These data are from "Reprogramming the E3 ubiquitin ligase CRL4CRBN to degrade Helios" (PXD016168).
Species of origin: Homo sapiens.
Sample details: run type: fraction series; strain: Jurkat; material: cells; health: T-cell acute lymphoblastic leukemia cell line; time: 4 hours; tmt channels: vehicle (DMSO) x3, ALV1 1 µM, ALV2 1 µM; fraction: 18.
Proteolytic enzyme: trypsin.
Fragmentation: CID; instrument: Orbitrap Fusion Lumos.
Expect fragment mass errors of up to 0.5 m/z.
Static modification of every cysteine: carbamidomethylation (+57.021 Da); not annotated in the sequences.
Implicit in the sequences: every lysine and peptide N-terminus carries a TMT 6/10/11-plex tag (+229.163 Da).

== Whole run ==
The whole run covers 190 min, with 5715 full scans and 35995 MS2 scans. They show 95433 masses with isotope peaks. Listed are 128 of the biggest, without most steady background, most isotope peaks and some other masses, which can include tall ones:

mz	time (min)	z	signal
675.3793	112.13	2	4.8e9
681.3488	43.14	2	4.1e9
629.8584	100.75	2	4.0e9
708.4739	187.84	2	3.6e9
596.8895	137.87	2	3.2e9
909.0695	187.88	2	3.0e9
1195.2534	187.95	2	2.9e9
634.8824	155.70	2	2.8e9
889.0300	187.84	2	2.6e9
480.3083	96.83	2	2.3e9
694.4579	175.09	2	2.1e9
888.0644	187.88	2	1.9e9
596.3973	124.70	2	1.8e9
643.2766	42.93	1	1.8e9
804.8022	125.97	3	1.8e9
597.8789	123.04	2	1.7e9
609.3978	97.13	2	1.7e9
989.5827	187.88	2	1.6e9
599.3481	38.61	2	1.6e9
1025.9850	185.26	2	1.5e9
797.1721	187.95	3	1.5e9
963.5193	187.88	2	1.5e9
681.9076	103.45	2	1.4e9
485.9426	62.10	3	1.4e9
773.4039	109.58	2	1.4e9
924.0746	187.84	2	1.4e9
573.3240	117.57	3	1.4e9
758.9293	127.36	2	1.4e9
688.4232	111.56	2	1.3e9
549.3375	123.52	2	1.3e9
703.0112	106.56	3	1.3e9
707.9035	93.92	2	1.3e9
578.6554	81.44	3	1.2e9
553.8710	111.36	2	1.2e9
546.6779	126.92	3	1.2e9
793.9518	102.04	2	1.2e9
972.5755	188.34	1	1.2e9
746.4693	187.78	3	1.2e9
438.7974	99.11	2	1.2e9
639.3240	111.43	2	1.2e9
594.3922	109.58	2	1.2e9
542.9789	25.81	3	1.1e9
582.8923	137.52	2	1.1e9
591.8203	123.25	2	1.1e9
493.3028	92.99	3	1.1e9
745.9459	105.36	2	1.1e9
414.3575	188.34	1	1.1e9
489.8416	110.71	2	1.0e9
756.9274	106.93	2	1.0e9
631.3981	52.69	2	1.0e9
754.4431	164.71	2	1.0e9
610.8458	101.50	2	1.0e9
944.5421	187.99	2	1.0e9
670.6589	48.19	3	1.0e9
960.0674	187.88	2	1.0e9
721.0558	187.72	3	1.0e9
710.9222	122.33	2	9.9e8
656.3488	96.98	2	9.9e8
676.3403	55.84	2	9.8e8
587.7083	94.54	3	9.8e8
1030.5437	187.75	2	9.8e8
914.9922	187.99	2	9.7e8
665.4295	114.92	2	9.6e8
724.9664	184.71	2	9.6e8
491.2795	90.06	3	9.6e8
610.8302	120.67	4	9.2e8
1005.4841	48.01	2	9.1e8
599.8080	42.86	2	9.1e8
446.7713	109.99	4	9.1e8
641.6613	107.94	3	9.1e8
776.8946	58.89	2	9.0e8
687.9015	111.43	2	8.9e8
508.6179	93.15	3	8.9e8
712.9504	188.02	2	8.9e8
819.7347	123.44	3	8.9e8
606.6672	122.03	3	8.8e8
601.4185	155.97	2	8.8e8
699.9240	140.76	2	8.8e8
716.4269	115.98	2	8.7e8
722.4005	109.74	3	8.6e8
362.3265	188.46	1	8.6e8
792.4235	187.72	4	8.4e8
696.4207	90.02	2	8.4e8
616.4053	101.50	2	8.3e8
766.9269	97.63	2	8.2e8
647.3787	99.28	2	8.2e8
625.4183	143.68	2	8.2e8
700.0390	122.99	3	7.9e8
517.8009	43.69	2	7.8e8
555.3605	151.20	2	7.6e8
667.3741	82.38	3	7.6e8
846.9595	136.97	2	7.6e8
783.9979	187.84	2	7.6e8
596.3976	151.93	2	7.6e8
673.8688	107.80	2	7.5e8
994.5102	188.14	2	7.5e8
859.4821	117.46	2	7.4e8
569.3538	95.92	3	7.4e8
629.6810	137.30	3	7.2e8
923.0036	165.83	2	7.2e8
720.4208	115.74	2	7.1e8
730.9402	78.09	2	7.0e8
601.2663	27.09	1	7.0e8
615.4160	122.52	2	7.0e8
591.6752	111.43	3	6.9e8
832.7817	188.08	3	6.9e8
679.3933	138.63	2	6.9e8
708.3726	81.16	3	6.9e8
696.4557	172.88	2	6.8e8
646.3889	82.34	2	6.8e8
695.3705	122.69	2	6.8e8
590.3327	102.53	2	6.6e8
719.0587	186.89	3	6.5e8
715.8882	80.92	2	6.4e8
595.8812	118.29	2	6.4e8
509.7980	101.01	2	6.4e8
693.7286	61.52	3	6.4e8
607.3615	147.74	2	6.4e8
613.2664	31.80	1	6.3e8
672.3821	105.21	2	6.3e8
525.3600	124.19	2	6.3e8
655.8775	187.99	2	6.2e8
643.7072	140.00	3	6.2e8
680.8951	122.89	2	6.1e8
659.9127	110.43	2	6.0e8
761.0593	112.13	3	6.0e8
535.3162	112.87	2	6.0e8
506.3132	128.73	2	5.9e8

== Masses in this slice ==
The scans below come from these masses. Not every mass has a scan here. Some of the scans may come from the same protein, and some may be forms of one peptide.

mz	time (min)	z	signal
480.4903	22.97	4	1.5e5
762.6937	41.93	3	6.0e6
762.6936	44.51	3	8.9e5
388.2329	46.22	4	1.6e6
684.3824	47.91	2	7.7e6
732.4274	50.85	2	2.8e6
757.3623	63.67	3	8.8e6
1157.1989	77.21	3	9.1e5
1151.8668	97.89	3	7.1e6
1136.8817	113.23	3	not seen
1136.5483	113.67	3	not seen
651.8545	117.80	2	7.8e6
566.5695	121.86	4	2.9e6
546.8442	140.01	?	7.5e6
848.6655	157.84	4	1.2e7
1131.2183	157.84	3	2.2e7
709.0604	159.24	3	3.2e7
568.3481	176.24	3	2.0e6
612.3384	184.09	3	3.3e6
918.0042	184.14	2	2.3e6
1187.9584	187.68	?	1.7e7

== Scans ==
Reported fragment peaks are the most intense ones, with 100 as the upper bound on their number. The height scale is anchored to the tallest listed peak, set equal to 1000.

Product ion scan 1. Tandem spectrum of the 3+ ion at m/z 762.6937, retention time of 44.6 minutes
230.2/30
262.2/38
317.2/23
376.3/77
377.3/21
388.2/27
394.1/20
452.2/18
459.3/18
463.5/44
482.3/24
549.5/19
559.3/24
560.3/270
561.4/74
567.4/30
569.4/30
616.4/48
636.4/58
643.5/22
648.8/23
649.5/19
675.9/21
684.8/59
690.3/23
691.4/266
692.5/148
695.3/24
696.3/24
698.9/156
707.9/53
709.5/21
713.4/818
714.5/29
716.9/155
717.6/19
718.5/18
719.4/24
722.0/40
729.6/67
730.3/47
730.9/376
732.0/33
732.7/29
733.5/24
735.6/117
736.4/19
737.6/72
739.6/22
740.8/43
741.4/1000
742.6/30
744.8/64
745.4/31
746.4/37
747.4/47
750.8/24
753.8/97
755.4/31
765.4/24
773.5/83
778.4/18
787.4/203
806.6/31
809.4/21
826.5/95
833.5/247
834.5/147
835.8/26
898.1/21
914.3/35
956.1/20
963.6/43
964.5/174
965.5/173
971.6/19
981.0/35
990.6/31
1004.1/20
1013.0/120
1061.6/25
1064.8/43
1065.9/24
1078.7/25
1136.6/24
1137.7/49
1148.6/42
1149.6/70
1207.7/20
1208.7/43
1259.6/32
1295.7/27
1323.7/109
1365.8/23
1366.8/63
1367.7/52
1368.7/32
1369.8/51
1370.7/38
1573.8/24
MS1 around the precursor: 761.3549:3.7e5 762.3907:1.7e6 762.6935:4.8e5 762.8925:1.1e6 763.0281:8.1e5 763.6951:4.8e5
Interpreted peaks:
y2: 262.2
y5: 616.4
b4: 636.4
y6: 713.4
y6 iso1: 714.5
b11 2+: 730.9
b5-H2O: 747.4
b5: 765.4
b12 2+: 787.4
y7: 826.5
y16 2+: 898.1
y8: 963.6
b7: 990.6
b16 2+: 1013.0
y9: 1078.7
b8: 1137.7
y10: 1149.6
b9: 1208.7
b10: 1323.7
b12: 1573.8
Candidate peptides:
1. DFGSEPQM[Oxidation]ADHLPPQESR | confident, 99%
From: YLP motif-containing protein 1 (YLPM1, P49750)

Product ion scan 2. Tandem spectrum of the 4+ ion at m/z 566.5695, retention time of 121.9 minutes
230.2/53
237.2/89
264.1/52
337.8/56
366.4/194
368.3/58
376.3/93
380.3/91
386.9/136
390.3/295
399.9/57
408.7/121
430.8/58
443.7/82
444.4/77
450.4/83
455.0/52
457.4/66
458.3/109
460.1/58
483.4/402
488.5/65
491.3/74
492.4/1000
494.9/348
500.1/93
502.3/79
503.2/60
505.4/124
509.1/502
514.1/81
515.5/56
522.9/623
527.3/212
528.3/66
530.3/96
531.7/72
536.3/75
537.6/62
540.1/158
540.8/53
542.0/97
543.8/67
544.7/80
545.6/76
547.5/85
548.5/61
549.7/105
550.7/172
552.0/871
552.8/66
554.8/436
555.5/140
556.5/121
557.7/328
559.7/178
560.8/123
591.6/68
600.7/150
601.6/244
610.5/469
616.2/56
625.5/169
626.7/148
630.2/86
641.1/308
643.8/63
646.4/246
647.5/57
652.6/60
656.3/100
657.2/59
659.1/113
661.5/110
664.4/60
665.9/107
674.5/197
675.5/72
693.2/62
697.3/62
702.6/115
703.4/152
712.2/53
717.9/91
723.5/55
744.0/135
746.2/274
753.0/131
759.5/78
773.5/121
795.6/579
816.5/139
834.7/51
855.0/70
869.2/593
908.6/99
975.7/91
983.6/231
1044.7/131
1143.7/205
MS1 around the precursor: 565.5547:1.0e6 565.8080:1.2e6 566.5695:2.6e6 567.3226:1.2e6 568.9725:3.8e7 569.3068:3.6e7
Interpreted peaks:
y5 2+: 337.8
y3: 390.3
y12 3+: 483.4
b2 or y8 2+: 492.4
b8 2+: 522.9
y4: 527.3
y4 iso1: 528.3
y9-H2O 2+: 552.0
y10-H2O 2+: 601.6
y10 2+: 610.5
b10 2+: 641.1
b4: 646.4
b4 iso1: 647.5
y5-H2O: 656.3
y5: 674.5
y5 iso1: 675.5
b12 2+: 746.2
y13 2+: 753.0
b5: 759.5
y6: 773.5
b13 2+: 795.6
b6: 816.5
b14 2+: 869.2
y8: 983.6
b8: 1044.7
b9: 1143.7
Candidate peptides:
1. YVAT[Dehydrated]LGVEVHPLVFHTNR | possible, 60%
From: GTP-binding nuclear protein Ran (RAN, P62826), if the peptide is right

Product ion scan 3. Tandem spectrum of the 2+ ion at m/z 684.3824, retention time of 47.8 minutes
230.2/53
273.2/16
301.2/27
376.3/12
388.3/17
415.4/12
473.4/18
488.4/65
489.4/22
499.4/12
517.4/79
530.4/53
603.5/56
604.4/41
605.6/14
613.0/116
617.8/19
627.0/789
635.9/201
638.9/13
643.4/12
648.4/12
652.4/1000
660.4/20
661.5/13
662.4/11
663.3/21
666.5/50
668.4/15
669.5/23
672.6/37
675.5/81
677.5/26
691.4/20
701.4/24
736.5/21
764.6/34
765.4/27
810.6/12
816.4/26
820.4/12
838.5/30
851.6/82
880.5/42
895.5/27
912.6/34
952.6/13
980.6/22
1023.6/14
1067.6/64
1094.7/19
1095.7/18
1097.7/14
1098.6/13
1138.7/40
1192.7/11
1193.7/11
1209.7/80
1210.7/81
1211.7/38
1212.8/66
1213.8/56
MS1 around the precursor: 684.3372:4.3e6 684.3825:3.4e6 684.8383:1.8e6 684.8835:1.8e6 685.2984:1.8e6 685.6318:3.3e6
Interpreted peaks:
b1: 301.2
y2: 473.4
b3: 517.4
y3: 530.4
b4: 604.4
b8 2+: 627.0
y4-NH3: 660.4
p-H2O 2+: 675.5
y4: 677.5
b5: 691.4
y5: 764.6
b6: 838.5
y6: 851.6
b7: 895.5
y7: 980.6
y8: 1067.6
Candidate peptides:
1. ASESSFGKP | confident, 99%
From: Lysine-specific demethylase 3A (KDM3A, Q9Y4C1)

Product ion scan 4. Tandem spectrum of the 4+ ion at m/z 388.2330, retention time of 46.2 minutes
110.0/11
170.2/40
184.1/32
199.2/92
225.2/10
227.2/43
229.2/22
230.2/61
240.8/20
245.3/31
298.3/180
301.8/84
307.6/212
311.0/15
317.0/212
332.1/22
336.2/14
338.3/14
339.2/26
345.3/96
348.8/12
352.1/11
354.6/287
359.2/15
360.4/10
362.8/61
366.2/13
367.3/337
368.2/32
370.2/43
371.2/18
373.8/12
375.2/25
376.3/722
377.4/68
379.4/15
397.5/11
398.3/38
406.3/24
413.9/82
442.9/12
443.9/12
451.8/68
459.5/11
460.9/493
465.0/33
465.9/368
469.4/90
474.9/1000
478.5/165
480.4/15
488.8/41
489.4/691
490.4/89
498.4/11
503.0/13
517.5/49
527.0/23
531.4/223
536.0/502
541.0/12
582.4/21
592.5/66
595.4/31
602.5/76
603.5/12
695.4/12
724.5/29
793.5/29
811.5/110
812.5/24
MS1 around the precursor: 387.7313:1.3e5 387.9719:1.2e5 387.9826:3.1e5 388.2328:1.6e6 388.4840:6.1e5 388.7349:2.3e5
Interpreted peaks:
b2 2+: 240.8
y2 2+: 245.3
b3 2+: 298.3
y3 2+: 301.8
b6 3+: 317.0
a1: 339.2
b7 3+: 354.6
b4 2+: 362.8
b1: 367.3
b1 iso1: 368.2
y4 2+: 370.2
y1: 376.3
y1 iso1: 377.4
b5 2+: 406.3
y5 2+: 413.9
b6-H2O 2+: 465.9
y6-H2O 2+: 469.4
b6 2+: 474.9
y6 2+: 478.5
y2: 489.4
y2 iso1: 490.4
b7 2+: 531.4
y7 2+: 536.0
y8 2+: 592.5
b3: 595.4
y3: 602.5
y3 iso1: 603.5
b4: 724.5
b5-H2O: 793.5
b5: 811.5
b5 iso1: 812.5
Candidate peptides:
1. HLDESHLLK | confident, 99%
From: Lysine-specific demethylase 3A (KDM3A, Q9Y4C1)

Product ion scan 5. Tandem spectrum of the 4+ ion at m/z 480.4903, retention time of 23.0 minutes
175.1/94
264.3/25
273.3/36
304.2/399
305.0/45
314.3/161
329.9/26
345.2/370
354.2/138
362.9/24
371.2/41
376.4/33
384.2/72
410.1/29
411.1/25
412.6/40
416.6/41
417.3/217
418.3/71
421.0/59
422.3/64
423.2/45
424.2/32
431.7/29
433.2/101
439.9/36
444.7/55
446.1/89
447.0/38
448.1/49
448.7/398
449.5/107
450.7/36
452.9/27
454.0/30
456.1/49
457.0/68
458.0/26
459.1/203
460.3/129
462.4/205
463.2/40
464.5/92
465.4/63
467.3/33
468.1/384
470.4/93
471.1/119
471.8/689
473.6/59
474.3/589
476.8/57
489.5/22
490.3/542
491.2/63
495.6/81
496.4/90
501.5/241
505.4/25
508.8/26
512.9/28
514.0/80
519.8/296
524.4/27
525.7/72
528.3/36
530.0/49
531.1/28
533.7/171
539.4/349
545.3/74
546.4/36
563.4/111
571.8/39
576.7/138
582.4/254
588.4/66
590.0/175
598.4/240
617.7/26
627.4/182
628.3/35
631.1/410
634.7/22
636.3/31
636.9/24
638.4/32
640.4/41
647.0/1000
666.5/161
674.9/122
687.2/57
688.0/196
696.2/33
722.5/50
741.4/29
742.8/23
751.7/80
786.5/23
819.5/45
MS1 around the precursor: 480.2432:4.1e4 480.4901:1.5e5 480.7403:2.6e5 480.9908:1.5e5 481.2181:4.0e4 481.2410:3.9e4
Interpreted peaks:
y1: 175.1
y2: 304.2
y5 2+: 314.3
b1: 345.2
y3: 433.2
b6 2+: 448.7
y7 2+: 464.5
b2: 474.3
y4: 490.3
y4 iso1: 491.2
b12 3+ or y9-H2O 2+: 539.4
b8 2+: 590.0
y5: 627.4
y5 iso1: 628.3
b9 2+: 647.0
y11 2+: 674.9
y6: 741.4
Candidate peptides:
1. DEPPRAPWNHGEER | confident, 99%
From: YLP motif-containing protein 1 (YLPM1, P49750)

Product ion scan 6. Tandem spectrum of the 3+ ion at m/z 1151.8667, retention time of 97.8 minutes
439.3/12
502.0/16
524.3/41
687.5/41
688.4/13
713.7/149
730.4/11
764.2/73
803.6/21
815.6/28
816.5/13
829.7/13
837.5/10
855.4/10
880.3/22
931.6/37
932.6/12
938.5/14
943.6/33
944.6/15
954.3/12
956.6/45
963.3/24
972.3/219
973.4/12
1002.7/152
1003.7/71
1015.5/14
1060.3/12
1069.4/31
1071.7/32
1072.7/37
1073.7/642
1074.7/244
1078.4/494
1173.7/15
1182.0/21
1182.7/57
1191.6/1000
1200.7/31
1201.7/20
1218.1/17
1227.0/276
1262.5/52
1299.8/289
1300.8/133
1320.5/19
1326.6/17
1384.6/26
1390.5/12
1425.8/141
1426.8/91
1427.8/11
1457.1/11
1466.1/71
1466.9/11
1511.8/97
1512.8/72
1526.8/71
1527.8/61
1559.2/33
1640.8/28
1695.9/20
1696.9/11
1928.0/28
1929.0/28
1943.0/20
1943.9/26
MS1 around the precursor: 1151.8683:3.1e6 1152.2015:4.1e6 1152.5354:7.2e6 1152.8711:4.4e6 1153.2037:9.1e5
Interpreted peaks:
y3: 524.3
y4: 687.5
y4 iso1: 688.4
y10 2+: 713.7
y11 2+: 764.2
b5: 803.6
y5: 815.6
y5 iso1: 816.5
y13 2+: 880.3
b6: 931.6
b6 iso1: 932.6
y6: 943.6
y6 iso1: 944.6
y15 2+: 972.3
b7: 1002.7
b7 iso1: 1003.7
y7: 1071.7
b8: 1073.7
b8 iso1: 1074.7
y17 2+: 1078.4
y8: 1200.7
y8 iso1: 1201.7
y20 2+: 1227.0
y21 2+: 1262.5
b10: 1299.8
b10 iso1: 1300.8
y10: 1425.8
y10 iso1: 1426.8
b12: 1511.8
b12 iso1: 1512.8
y11: 1526.8
y11 iso1: 1527.8
b14: 1695.9
b14 iso1: 1696.9
b16: 1928.0
b16 iso1: 1929.0
y15: 1943.0
y15 iso1: 1943.9
Candidate peptides:
1. STEQQQAAPEPDPSTMTPQEQQQYWYR | confident, 99%
From: YLP motif-containing protein 1 (YLPM1, P49750)

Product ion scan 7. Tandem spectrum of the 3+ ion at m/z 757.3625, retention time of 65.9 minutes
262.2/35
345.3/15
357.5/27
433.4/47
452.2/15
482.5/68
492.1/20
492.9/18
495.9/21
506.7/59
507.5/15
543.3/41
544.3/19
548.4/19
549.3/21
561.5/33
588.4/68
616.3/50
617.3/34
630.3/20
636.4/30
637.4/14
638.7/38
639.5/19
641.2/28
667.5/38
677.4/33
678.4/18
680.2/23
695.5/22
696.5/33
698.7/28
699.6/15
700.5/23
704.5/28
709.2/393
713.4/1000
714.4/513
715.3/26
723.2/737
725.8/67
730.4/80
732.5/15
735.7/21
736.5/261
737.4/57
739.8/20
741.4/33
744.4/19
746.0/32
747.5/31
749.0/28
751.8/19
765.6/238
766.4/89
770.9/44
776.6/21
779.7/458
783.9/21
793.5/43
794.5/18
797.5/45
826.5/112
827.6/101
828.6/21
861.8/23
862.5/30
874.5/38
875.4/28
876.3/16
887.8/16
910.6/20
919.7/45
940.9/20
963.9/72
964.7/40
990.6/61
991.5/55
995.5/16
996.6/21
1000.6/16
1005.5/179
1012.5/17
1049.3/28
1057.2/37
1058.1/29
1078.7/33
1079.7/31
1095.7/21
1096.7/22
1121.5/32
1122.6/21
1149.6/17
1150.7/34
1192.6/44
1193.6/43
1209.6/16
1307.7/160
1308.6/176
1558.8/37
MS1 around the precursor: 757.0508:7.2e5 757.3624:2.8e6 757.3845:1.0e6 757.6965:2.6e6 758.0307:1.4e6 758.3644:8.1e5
Against scan 1, this peptide measures about 15.99 Da lighter. Recurring here: that scan's b5, b7, y2, y5, y6, y7, y9 and y10. Moved by the same mass, divided by the ion's charge: that scan's b9 to 1192.6, b10 to 1307.7, b11 2+ to 723.2, b12 2+ to 779.7.
Interpreted peaks:
y2: 262.2
b1: 345.3
b3: 549.3
y5: 616.3
b4: 636.4
b4 iso1: 637.4
y6-H2O: 695.5
y6: 713.4
y6 iso1: 714.4
b11 2+: 723.2
b5-H2O: 747.5
b5: 765.6
b5 iso1: 766.4
b12 2+: 779.7
y7: 826.5
b6: 862.5
b7: 990.6
y9: 1078.7
y10: 1149.6
b9: 1192.6
b10: 1307.7
Candidate peptides:
1. DFGSEPQMADHLPPQESR | confident, 99%
From: YLP motif-containing protein 1 (YLPM1, P49750)

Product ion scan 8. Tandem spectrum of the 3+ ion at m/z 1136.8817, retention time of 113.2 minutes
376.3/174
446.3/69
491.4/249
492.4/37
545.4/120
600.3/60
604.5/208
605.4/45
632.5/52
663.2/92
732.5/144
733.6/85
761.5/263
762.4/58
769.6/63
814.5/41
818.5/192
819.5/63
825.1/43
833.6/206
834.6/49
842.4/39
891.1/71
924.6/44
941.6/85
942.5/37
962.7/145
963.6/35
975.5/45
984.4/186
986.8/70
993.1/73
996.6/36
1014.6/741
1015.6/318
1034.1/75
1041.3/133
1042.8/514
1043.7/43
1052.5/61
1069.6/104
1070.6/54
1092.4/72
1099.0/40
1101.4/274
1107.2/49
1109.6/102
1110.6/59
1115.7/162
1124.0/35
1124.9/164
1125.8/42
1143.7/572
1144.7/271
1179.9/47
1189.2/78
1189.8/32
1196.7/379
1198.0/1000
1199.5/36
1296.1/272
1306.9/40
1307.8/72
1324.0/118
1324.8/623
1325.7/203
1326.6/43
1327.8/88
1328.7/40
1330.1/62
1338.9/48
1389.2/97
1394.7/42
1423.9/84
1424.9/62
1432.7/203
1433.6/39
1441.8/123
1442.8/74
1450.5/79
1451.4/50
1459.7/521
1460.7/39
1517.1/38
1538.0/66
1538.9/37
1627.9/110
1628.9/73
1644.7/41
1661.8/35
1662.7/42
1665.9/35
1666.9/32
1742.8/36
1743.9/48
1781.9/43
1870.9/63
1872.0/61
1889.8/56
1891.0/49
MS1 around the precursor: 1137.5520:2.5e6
Interpreted peaks:
y1: 376.3
b2: 446.3
y2: 491.4
y2 iso1: 492.4
b3: 545.4
y3: 604.5
y3 iso1: 605.4
b4: 632.5
y4: 732.5
y4 iso1: 733.6
b5: 761.5
b5 iso1: 762.4
b13 2+: 814.5
b6: 818.5
b6 iso1: 819.5
y5: 833.6
y5 iso1: 834.6
y6: 962.7
y6 iso1: 963.6
y14 2+ or b16-H2O 2+: 984.4
b16 2+: 993.1
b8-H2O: 996.6
b8: 1014.6
b8 iso1: 1015.6
y15 2+: 1041.3
b17 2+: 1042.8
b18 2+: 1107.2
y7: 1109.6
y7 iso1: 1110.6
a9: 1115.7
b9: 1143.7
b9 iso1: 1144.7
y8: 1196.7
y18 2+: 1198.0
y20 2+: 1296.1
y9-H2O: 1307.8
y21 2+: 1324.8
y9: 1325.7
y9 iso1: 1326.6
b11: 1327.8
b11 iso1: 1328.7
y22 2+: 1389.2
y23-H2O 2+ or b12-H2O: 1423.9
y23 2+: 1432.7
b12: 1441.8
b12 iso1: 1442.8
b24 2+: 1459.7
b13: 1627.9
b13 iso1: 1628.9
b14: 1742.8
b14 iso1: 1743.9
y13: 1781.9
b15: 1870.9
b15 iso1: 1872.0
Candidate peptides:
1. SEVSEGPVEPSNWDQNVQ[Deamidated]SM[Oxidation]ETQIDK | possible, 45%
2. SEVSEGPVEPSNWDQ[Deamidated]NVQSM[Oxidation]ETQIDK | unlikely, 25%
3. SEVSEGPVEPSNWDQN[Deamidated]VQSM[Oxidation]ETQIDK | unlikely, 20%
4. SEVSEGPVEPSN[Deamidated]WDQNVQSM[Oxidation]ETQIDK | unlikely, 5%
From: YLP motif-containing protein 1 (YLPM1, P49750)

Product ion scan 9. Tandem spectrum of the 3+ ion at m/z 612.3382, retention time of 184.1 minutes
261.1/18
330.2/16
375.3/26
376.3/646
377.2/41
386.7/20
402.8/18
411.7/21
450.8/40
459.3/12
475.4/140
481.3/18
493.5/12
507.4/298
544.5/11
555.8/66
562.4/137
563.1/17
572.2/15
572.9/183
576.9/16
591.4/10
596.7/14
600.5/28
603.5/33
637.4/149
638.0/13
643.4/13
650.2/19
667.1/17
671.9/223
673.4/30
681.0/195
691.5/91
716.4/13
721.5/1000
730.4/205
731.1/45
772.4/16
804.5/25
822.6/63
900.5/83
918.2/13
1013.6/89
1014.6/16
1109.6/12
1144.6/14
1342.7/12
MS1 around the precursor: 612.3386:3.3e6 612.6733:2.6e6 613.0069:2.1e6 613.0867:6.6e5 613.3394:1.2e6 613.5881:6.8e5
Interpreted peaks:
y1: 376.3
y1 iso1: 377.2
b5 2+: 386.7
y5 2+: 411.7
b6 2+: 450.8
y2: 475.4
b7 2+: 507.4
y3: 562.4
b8 2+: 572.9
b9 2+: 637.4
b4: 643.4
b10-H2O 2+: 671.9
y4-H2O: 673.4
b10 2+: 681.0
y4: 691.5
b11-H2O 2+: 721.5
b11 2+: 730.4
b5: 772.4
y5-H2O: 804.5
y5: 822.6
b6: 900.5
b7: 1013.6
b7 iso1: 1014.6
b8: 1144.6
Candidate peptides:
1. ANDLEQIMESVK | confident, 99%
From: Centrosomal protein of 70 kDa (CEP70, Q8NHQ1)

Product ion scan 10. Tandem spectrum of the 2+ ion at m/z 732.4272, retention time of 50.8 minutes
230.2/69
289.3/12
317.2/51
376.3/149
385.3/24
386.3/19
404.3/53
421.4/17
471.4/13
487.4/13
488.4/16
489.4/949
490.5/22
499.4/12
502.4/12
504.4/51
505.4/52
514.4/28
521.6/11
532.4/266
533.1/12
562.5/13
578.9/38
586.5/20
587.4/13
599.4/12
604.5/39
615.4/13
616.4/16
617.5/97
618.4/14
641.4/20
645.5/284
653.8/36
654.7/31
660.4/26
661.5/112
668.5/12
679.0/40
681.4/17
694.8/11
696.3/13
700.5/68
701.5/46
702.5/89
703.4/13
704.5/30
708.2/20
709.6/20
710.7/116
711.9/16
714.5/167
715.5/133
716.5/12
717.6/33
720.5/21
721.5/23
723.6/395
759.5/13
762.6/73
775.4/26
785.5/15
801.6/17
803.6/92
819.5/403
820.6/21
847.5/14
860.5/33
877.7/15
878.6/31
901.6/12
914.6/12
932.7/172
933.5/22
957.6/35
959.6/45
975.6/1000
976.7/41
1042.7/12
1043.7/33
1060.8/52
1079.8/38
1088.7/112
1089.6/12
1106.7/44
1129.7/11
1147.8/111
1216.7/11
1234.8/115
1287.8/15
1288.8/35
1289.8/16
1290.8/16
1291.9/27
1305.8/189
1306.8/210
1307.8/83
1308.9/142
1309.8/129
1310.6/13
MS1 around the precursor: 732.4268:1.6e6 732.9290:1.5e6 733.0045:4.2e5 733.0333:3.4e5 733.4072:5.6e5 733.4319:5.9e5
Interpreted peaks:
b1: 317.2
a2 or y1: 376.3
b2: 404.3
y2: 489.4
y2 iso1: 490.5
a3: 504.4
b3-H2O: 514.4
b3: 532.4
y3: 604.5
a4: 617.5
b4: 645.5
y4: 661.5
b5: 702.5
b5 iso1: 703.4
p-H2O 2+: 723.6
y5: 762.6
b6: 803.6
y6: 819.5
y6 iso1: 820.6
b7: 860.5
y7: 932.7
y7 iso1: 933.5
b8-H2O: 957.6
b8: 975.6
b8 iso1: 976.7
y8-NH3: 1043.7
y8: 1060.8
b9: 1088.7
b9 iso1: 1089.6
y9: 1147.8
Candidate peptides:
1. SSQIGTGDLK | confident, 99%
From: Lysine-specific demethylase 3A (KDM3A, Q9Y4C1)

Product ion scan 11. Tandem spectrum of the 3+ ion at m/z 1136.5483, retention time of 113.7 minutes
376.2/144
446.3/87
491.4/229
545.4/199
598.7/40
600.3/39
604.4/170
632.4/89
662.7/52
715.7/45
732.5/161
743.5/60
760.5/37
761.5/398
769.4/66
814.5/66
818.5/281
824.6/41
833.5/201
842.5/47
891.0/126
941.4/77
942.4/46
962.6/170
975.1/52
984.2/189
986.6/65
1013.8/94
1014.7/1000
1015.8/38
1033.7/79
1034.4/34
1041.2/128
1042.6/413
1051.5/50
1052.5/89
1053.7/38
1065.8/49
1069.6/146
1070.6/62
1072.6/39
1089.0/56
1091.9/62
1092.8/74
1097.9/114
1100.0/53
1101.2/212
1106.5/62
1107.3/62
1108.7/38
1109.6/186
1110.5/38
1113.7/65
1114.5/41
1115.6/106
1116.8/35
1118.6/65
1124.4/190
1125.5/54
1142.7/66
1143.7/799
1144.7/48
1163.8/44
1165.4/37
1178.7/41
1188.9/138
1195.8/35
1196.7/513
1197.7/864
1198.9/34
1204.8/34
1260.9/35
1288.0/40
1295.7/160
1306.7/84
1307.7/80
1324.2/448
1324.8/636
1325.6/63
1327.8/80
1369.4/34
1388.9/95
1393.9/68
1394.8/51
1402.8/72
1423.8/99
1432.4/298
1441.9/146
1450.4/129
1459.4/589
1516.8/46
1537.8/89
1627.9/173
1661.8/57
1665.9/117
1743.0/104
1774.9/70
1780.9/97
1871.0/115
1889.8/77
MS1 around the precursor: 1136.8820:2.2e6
Interpreted peaks:
y1: 376.2
b2: 446.3
y2: 491.4
b3: 545.4
y3: 604.4
b4: 632.4
y4: 732.5
b5-H2O: 743.5
b5: 761.5
b13 2+: 814.5
b6: 818.5
y5: 833.5
y13 2+: 891.0
y6: 962.6
y14-H2O 2+: 975.1
y14 2+ or b16-H2O 2+: 984.2
a8: 986.6
b8: 1014.7
b8 iso1: 1015.8
b17-H2O 2+: 1033.7
y15 2+: 1041.2
b17 2+: 1042.6
b18-H2O 2+: 1097.9
b18 2+: 1106.5
y7: 1109.6
y7 iso1: 1110.5
a9: 1115.6
b9: 1143.7
b9 iso1: 1144.7
y8-H2O: 1178.7
y8: 1196.7
y18 2+: 1197.7
y20 2+: 1295.7
y9-H2O: 1306.7
y21 2+: 1324.2
y9: 1324.8
y9 iso1: 1325.6
b11: 1327.8
y22 2+: 1388.9
b23 2+: 1402.8
y10: 1423.8
y23 2+: 1432.4
b12: 1441.9
b24-H2O 2+: 1450.4
b24 2+: 1459.4
b25 2+: 1516.8
y11: 1537.8
b13: 1627.9
y12: 1665.9
b14: 1743.0
y13: 1780.9
b15: 1871.0
Candidate peptides:
1. SEVSEGPVEPSNWDQNVQSM[Oxidation]ETQIDK | confident, 99%
From: YLP motif-containing protein 1 (YLPM1, P49750)

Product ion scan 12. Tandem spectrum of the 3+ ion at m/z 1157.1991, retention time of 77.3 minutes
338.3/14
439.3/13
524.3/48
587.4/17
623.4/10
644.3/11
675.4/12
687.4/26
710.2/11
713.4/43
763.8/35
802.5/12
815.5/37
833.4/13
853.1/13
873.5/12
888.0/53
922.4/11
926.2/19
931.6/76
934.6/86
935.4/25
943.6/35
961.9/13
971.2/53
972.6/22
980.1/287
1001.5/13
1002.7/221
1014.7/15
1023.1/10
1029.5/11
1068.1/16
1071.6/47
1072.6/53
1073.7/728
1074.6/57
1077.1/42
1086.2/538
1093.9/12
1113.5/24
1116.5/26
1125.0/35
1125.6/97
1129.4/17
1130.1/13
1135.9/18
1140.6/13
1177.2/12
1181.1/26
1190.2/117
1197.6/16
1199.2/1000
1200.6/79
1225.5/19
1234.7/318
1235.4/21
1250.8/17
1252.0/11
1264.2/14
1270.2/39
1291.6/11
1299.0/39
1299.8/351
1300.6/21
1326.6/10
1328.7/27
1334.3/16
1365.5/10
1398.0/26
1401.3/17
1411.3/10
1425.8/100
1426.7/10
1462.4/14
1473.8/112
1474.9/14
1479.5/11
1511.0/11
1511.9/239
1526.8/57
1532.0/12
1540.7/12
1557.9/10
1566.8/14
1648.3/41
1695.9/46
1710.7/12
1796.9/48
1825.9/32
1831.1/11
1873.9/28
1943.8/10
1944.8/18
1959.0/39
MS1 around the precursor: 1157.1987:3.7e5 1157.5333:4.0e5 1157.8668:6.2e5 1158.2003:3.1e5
Relative to scan 6, the neutral mass is about 16.00 Da heavier. Shared peaks include scan 6's y3, y4, y5, y6, y7, y8, y10 and y10 2+. Shifted by that mass, divided by the ion's charge: scan 6's y13 2+ to 888.0, y15 to 1959.0, y15 2+ to 980.1, y17 2+ to 1086.2, y20 2+ to 1234.7.
Interpreted peaks:
y3: 524.3
y4: 687.4
y10 2+: 713.4
y5: 815.5
y13 2+: 888.0
b6: 931.6
y6: 943.6
y15-H2O 2+: 971.2
b16 2+: 972.6
y15 2+: 980.1
b7: 1002.7
y7: 1071.6
b8: 1073.7
b8 iso1: 1074.6
y17-H2O 2+: 1077.1
y17 2+: 1086.2
y19-H2O 2+: 1190.2
y19 2+: 1199.2
y8: 1200.6
y20 2+: 1234.7
y21 2+: 1270.2
b10: 1299.8
b10 iso1: 1300.6
y9: 1328.7
y10: 1425.8
y10 iso1: 1426.7
b24 2+: 1473.8
b12: 1511.9
b26 2+: 1648.3
b14: 1695.9
b15: 1796.9
y15: 1959.0
Candidate peptides:
1. STEQQQAAPEPDPSTM[Oxidation]TPQEQQQYWYR | confident, 99%
From: YLP motif-containing protein 1 (YLPM1, P49750)

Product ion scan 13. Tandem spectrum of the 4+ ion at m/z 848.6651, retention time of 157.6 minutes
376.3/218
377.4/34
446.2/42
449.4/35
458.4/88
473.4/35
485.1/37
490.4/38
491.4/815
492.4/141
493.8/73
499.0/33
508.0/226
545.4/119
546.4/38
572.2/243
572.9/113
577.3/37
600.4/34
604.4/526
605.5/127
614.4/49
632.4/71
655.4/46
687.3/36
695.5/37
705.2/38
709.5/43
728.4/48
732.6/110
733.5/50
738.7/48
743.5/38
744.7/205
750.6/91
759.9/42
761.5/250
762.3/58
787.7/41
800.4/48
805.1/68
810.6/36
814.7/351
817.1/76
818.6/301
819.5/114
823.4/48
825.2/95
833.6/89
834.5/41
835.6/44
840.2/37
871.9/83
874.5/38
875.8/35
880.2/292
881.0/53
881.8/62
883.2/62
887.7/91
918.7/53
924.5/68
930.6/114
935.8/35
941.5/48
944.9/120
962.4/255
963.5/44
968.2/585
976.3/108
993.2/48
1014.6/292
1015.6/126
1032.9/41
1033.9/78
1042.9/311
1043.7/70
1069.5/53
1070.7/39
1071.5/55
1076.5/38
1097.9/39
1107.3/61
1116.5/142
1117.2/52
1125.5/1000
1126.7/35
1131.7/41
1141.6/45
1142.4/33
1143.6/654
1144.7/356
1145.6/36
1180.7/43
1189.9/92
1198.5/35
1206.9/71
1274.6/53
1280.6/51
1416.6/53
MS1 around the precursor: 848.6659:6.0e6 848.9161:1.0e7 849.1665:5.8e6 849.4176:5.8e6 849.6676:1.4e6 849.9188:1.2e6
Relative to scan 11, the neutral mass is about 15.99 Da lighter. Shared peaks include scan 11's b9, b13 2+, b17 2+, y1, y2, y3, y4 and y5. Shifted by that mass, divided by the ion's charge: that scan's y8 to 1180.7, y13 2+ to 883.2, y18 2+ to 1189.9.
Interpreted peaks:
y1: 376.3
y1 iso1: 377.4
b2: 446.2
b7 2+: 458.4
y2-H2O: 473.4
y2: 491.4
y2 iso1: 492.4
b8 2+: 508.0
b3: 545.4
b3 iso1: 546.4
y3: 604.4
y3 iso1: 605.5
b4-H2O: 614.4
b4: 632.4
y4: 732.6
y4 iso1: 733.5
b5-H2O: 743.5
b5: 761.5
b5 iso1: 762.3
b13 2+: 814.7
b6: 818.6
b6 iso1: 819.5
y5: 833.6
y5 iso1: 834.5
b14 2+: 871.9
y13 2+: 883.2
y14 2+: 976.3
b8: 1014.6
b8 iso1: 1015.6
b17 2+: 1042.9
y17 2+: 1125.5
b9: 1143.6
b9 iso1: 1144.7
y8: 1180.7
y18 2+: 1189.9
Candidate peptides:
1. SEVSEGPVEPSNWDQNVQSMETQIDK | confident, 99%
From: YLP motif-containing protein 1 (YLPM1, P49750)

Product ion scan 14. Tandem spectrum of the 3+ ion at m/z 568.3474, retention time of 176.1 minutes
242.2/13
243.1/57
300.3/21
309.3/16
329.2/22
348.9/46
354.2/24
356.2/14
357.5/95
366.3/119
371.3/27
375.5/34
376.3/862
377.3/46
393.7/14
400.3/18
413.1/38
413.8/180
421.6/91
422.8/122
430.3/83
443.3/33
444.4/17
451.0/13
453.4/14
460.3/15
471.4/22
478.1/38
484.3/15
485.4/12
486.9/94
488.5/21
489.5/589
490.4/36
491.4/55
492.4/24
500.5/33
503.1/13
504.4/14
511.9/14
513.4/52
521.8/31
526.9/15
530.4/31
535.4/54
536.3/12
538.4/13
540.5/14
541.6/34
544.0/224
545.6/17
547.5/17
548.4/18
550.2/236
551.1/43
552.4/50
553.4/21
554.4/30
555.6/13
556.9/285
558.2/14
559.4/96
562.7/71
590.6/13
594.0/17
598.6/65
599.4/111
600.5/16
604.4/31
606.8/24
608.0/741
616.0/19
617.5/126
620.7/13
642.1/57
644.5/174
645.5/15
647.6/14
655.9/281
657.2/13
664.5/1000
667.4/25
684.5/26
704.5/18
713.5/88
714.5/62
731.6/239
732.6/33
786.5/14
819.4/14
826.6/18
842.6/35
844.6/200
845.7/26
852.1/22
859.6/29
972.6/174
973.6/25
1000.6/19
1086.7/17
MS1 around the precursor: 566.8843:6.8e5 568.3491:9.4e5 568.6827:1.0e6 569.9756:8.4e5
Interpreted peaks:
b5-H2O 2+: 357.5
b5 2+ or y4 2+: 366.3
y1: 376.3
y1 iso1: 377.3
b6-H2O 2+: 413.8
b6 2+: 422.8
y5 2+: 430.3
y2-H2O: 471.4
y6 2+ or b7 2+: 486.9
y2: 489.5
y2 iso1: 490.4
b3: 513.4
y7 2+: 530.4
b8 2+: 544.0
b9 2+: 608.0
y3: 617.5
b4: 644.5
b4 iso1: 645.5
b10 2+: 664.5
b5-H2O or y4-H2O: 713.5
y4: 731.6
y4 iso1: 732.6
y5-NH3: 842.6
b6: 844.6
b6 iso1: 845.7
y5: 859.6
y6 or b7: 972.6
Candidate peptides:
1. GLLMSLQNQLK | confident, 99%
From: Centrosomal protein of 70 kDa (CEP70, Q8NHQ1)

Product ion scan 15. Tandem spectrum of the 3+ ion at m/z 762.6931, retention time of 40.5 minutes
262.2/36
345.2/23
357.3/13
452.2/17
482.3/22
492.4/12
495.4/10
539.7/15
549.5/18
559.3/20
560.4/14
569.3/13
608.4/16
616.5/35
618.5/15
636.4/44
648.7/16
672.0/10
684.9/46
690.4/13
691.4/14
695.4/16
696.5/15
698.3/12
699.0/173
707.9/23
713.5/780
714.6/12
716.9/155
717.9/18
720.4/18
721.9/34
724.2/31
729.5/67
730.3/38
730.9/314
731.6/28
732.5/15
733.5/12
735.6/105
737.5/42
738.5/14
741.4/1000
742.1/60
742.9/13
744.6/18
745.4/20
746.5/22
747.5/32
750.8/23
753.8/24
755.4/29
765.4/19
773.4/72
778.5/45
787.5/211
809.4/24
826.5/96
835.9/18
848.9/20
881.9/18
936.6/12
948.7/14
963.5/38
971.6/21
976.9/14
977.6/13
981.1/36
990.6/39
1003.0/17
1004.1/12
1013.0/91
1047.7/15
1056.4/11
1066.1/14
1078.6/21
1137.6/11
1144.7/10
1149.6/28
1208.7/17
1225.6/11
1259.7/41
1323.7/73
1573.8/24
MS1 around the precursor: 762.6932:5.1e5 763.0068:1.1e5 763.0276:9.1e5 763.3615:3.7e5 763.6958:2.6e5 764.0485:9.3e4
The same precursor as scan 1, but 4 min earlier. The peaks in common include that scan's b16 2+, y2, y5, y6, y7, y8, y9 and y10.
Interpreted peaks:
y2: 262.2
b1: 345.2
y8 2+: 482.3
y5: 616.5
b4: 636.4
y6: 713.5
y6 iso1: 714.6
b11-H2O 2+: 721.9
b11 2+: 730.9
a5: 737.5
b5-H2O: 747.5
b12-H2O 2+: 778.5
b12 2+: 787.5
y7-NH3: 809.4
y7: 826.5
y8: 963.5
y17 2+: 971.6
b7: 990.6
b16 2+: 1013.0
y9: 1078.6
y10: 1149.6
b9: 1208.7
b10: 1323.7
b12: 1573.8
Candidate peptides:
1. DFGSEPQM[Oxidation]ADHLPPQESR | confident, 99%
From: YLP motif-containing protein 1 (YLPM1, P49750)

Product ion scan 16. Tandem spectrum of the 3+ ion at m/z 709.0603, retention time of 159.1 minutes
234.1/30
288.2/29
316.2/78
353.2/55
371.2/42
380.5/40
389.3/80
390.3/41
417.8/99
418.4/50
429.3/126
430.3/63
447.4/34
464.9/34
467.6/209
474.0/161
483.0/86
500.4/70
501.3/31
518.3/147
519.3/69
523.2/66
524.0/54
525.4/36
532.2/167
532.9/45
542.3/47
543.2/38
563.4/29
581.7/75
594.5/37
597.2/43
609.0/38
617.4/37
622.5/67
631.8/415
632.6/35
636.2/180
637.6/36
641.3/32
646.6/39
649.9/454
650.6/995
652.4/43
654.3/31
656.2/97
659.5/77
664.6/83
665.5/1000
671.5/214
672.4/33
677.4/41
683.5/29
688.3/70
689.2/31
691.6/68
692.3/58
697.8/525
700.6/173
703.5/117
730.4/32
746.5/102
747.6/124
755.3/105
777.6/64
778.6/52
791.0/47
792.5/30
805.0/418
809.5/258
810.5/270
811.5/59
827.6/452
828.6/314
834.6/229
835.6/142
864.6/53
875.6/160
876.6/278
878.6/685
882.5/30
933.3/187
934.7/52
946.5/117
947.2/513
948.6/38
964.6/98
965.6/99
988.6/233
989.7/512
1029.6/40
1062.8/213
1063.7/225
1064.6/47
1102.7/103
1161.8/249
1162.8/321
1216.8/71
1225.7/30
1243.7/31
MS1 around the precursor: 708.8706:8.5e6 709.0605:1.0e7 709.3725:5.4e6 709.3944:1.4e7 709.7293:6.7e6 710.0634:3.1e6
Interpreted peaks:
y2: 234.1
y3-H2O: 353.2
y3: 371.2
b6 2+: 417.8
b7 2+: 467.6
y8-H2O 2+: 474.0
y8 2+: 483.0
y4-H2O: 500.4
y4: 518.3
b8 2+ or y9 2+: 532.2
b3: 563.4
y5: 617.4
b15 3+: 631.8
b10 2+: 649.9
b16 3+: 665.5
p-H2O 3+: 703.5
b12 2+: 755.3
b5: 777.6
b13 2+: 805.0
y7-H2O: 809.5
y7-NH3: 810.5
y7-NH3 iso1: 811.5
y7: 827.6
b6: 834.6
b6 iso1: 835.6
b15 2+ or y8-H2O: 946.5
y8: 964.6
b8: 1062.8
y9: 1063.7
y9 iso1: 1064.6
b9: 1161.8
Candidate peptides:
1. YVATLGVEVHPLVFHTN | confident, 99%
From: GTP-binding nuclear protein Ran (RAN, P62826)

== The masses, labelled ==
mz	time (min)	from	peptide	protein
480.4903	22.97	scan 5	DEPPRAPWNHGEER	YLPM1
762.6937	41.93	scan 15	DFGSEPQM[Oxidation]ADHLPPQESR	YLPM1
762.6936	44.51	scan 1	DFGSEPQM[Oxidation]ADHLPPQESR	YLPM1
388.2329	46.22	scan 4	HLDESHLLK	KDM3A
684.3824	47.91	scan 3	ASESSFGKP	KDM3A
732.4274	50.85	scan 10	SSQIGTGDLK	KDM3A
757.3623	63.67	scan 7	DFGSEPQMADHLPPQESR	YLPM1
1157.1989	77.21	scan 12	STEQQQAAPEPDPSTM[Oxidation]TPQEQQQYWYR	YLPM1
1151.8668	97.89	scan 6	STEQQQAAPEPDPSTMTPQEQQQYWYR	YLPM1
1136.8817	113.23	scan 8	SEVSEGPVEPSNWDQNVQ[Deamidated]SM[Oxidation]ETQIDK (site uncertain)	YLPM1
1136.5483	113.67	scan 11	SEVSEGPVEPSNWDQNVQSM[Oxidation]ETQIDK	YLPM1
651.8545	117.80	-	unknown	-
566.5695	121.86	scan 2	YVAT[Dehydrated]LGVEVHPLVFHTNR (uncertain)	RAN, if the peptide is right
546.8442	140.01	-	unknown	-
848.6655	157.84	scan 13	SEVSEGPVEPSNWDQNVQSMETQIDK	YLPM1
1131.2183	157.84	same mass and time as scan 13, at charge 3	SEVSEGPVEPSNWDQNVQSMETQIDK	YLPM1
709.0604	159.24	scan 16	YVATLGVEVHPLVFHTN	RAN
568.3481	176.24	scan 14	GLLMSLQNQLK	CEP70
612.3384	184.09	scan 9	ANDLEQIMESVK	CEP70
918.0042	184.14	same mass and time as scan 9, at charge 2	ANDLEQIMESVK	CEP70
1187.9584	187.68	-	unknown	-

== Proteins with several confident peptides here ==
- Scans 1, 5, 6, 7, 8, 11, 12, 13 and 15: 4 peptides of YLP motif-containing protein 1 (YLPM1, P49750). These scans cover residues 273-299, 912-937, 1186-1199 and 1478-1495 of its 2146 residues.
- Scans 3, 4 and 10: 3 peptides of Lysine-specific demethylase 3A (KDM3A, Q9Y4C1). These scans cover residues 177-185, 372-381 and 1313-1321 of its 1321 residues.
- Scans 9 and 14: 2 peptides of Centrosomal protein of 70 kDa (CEP70, Q8NHQ1). These scans cover residues 112-123 and 257-267 of its 597 residues.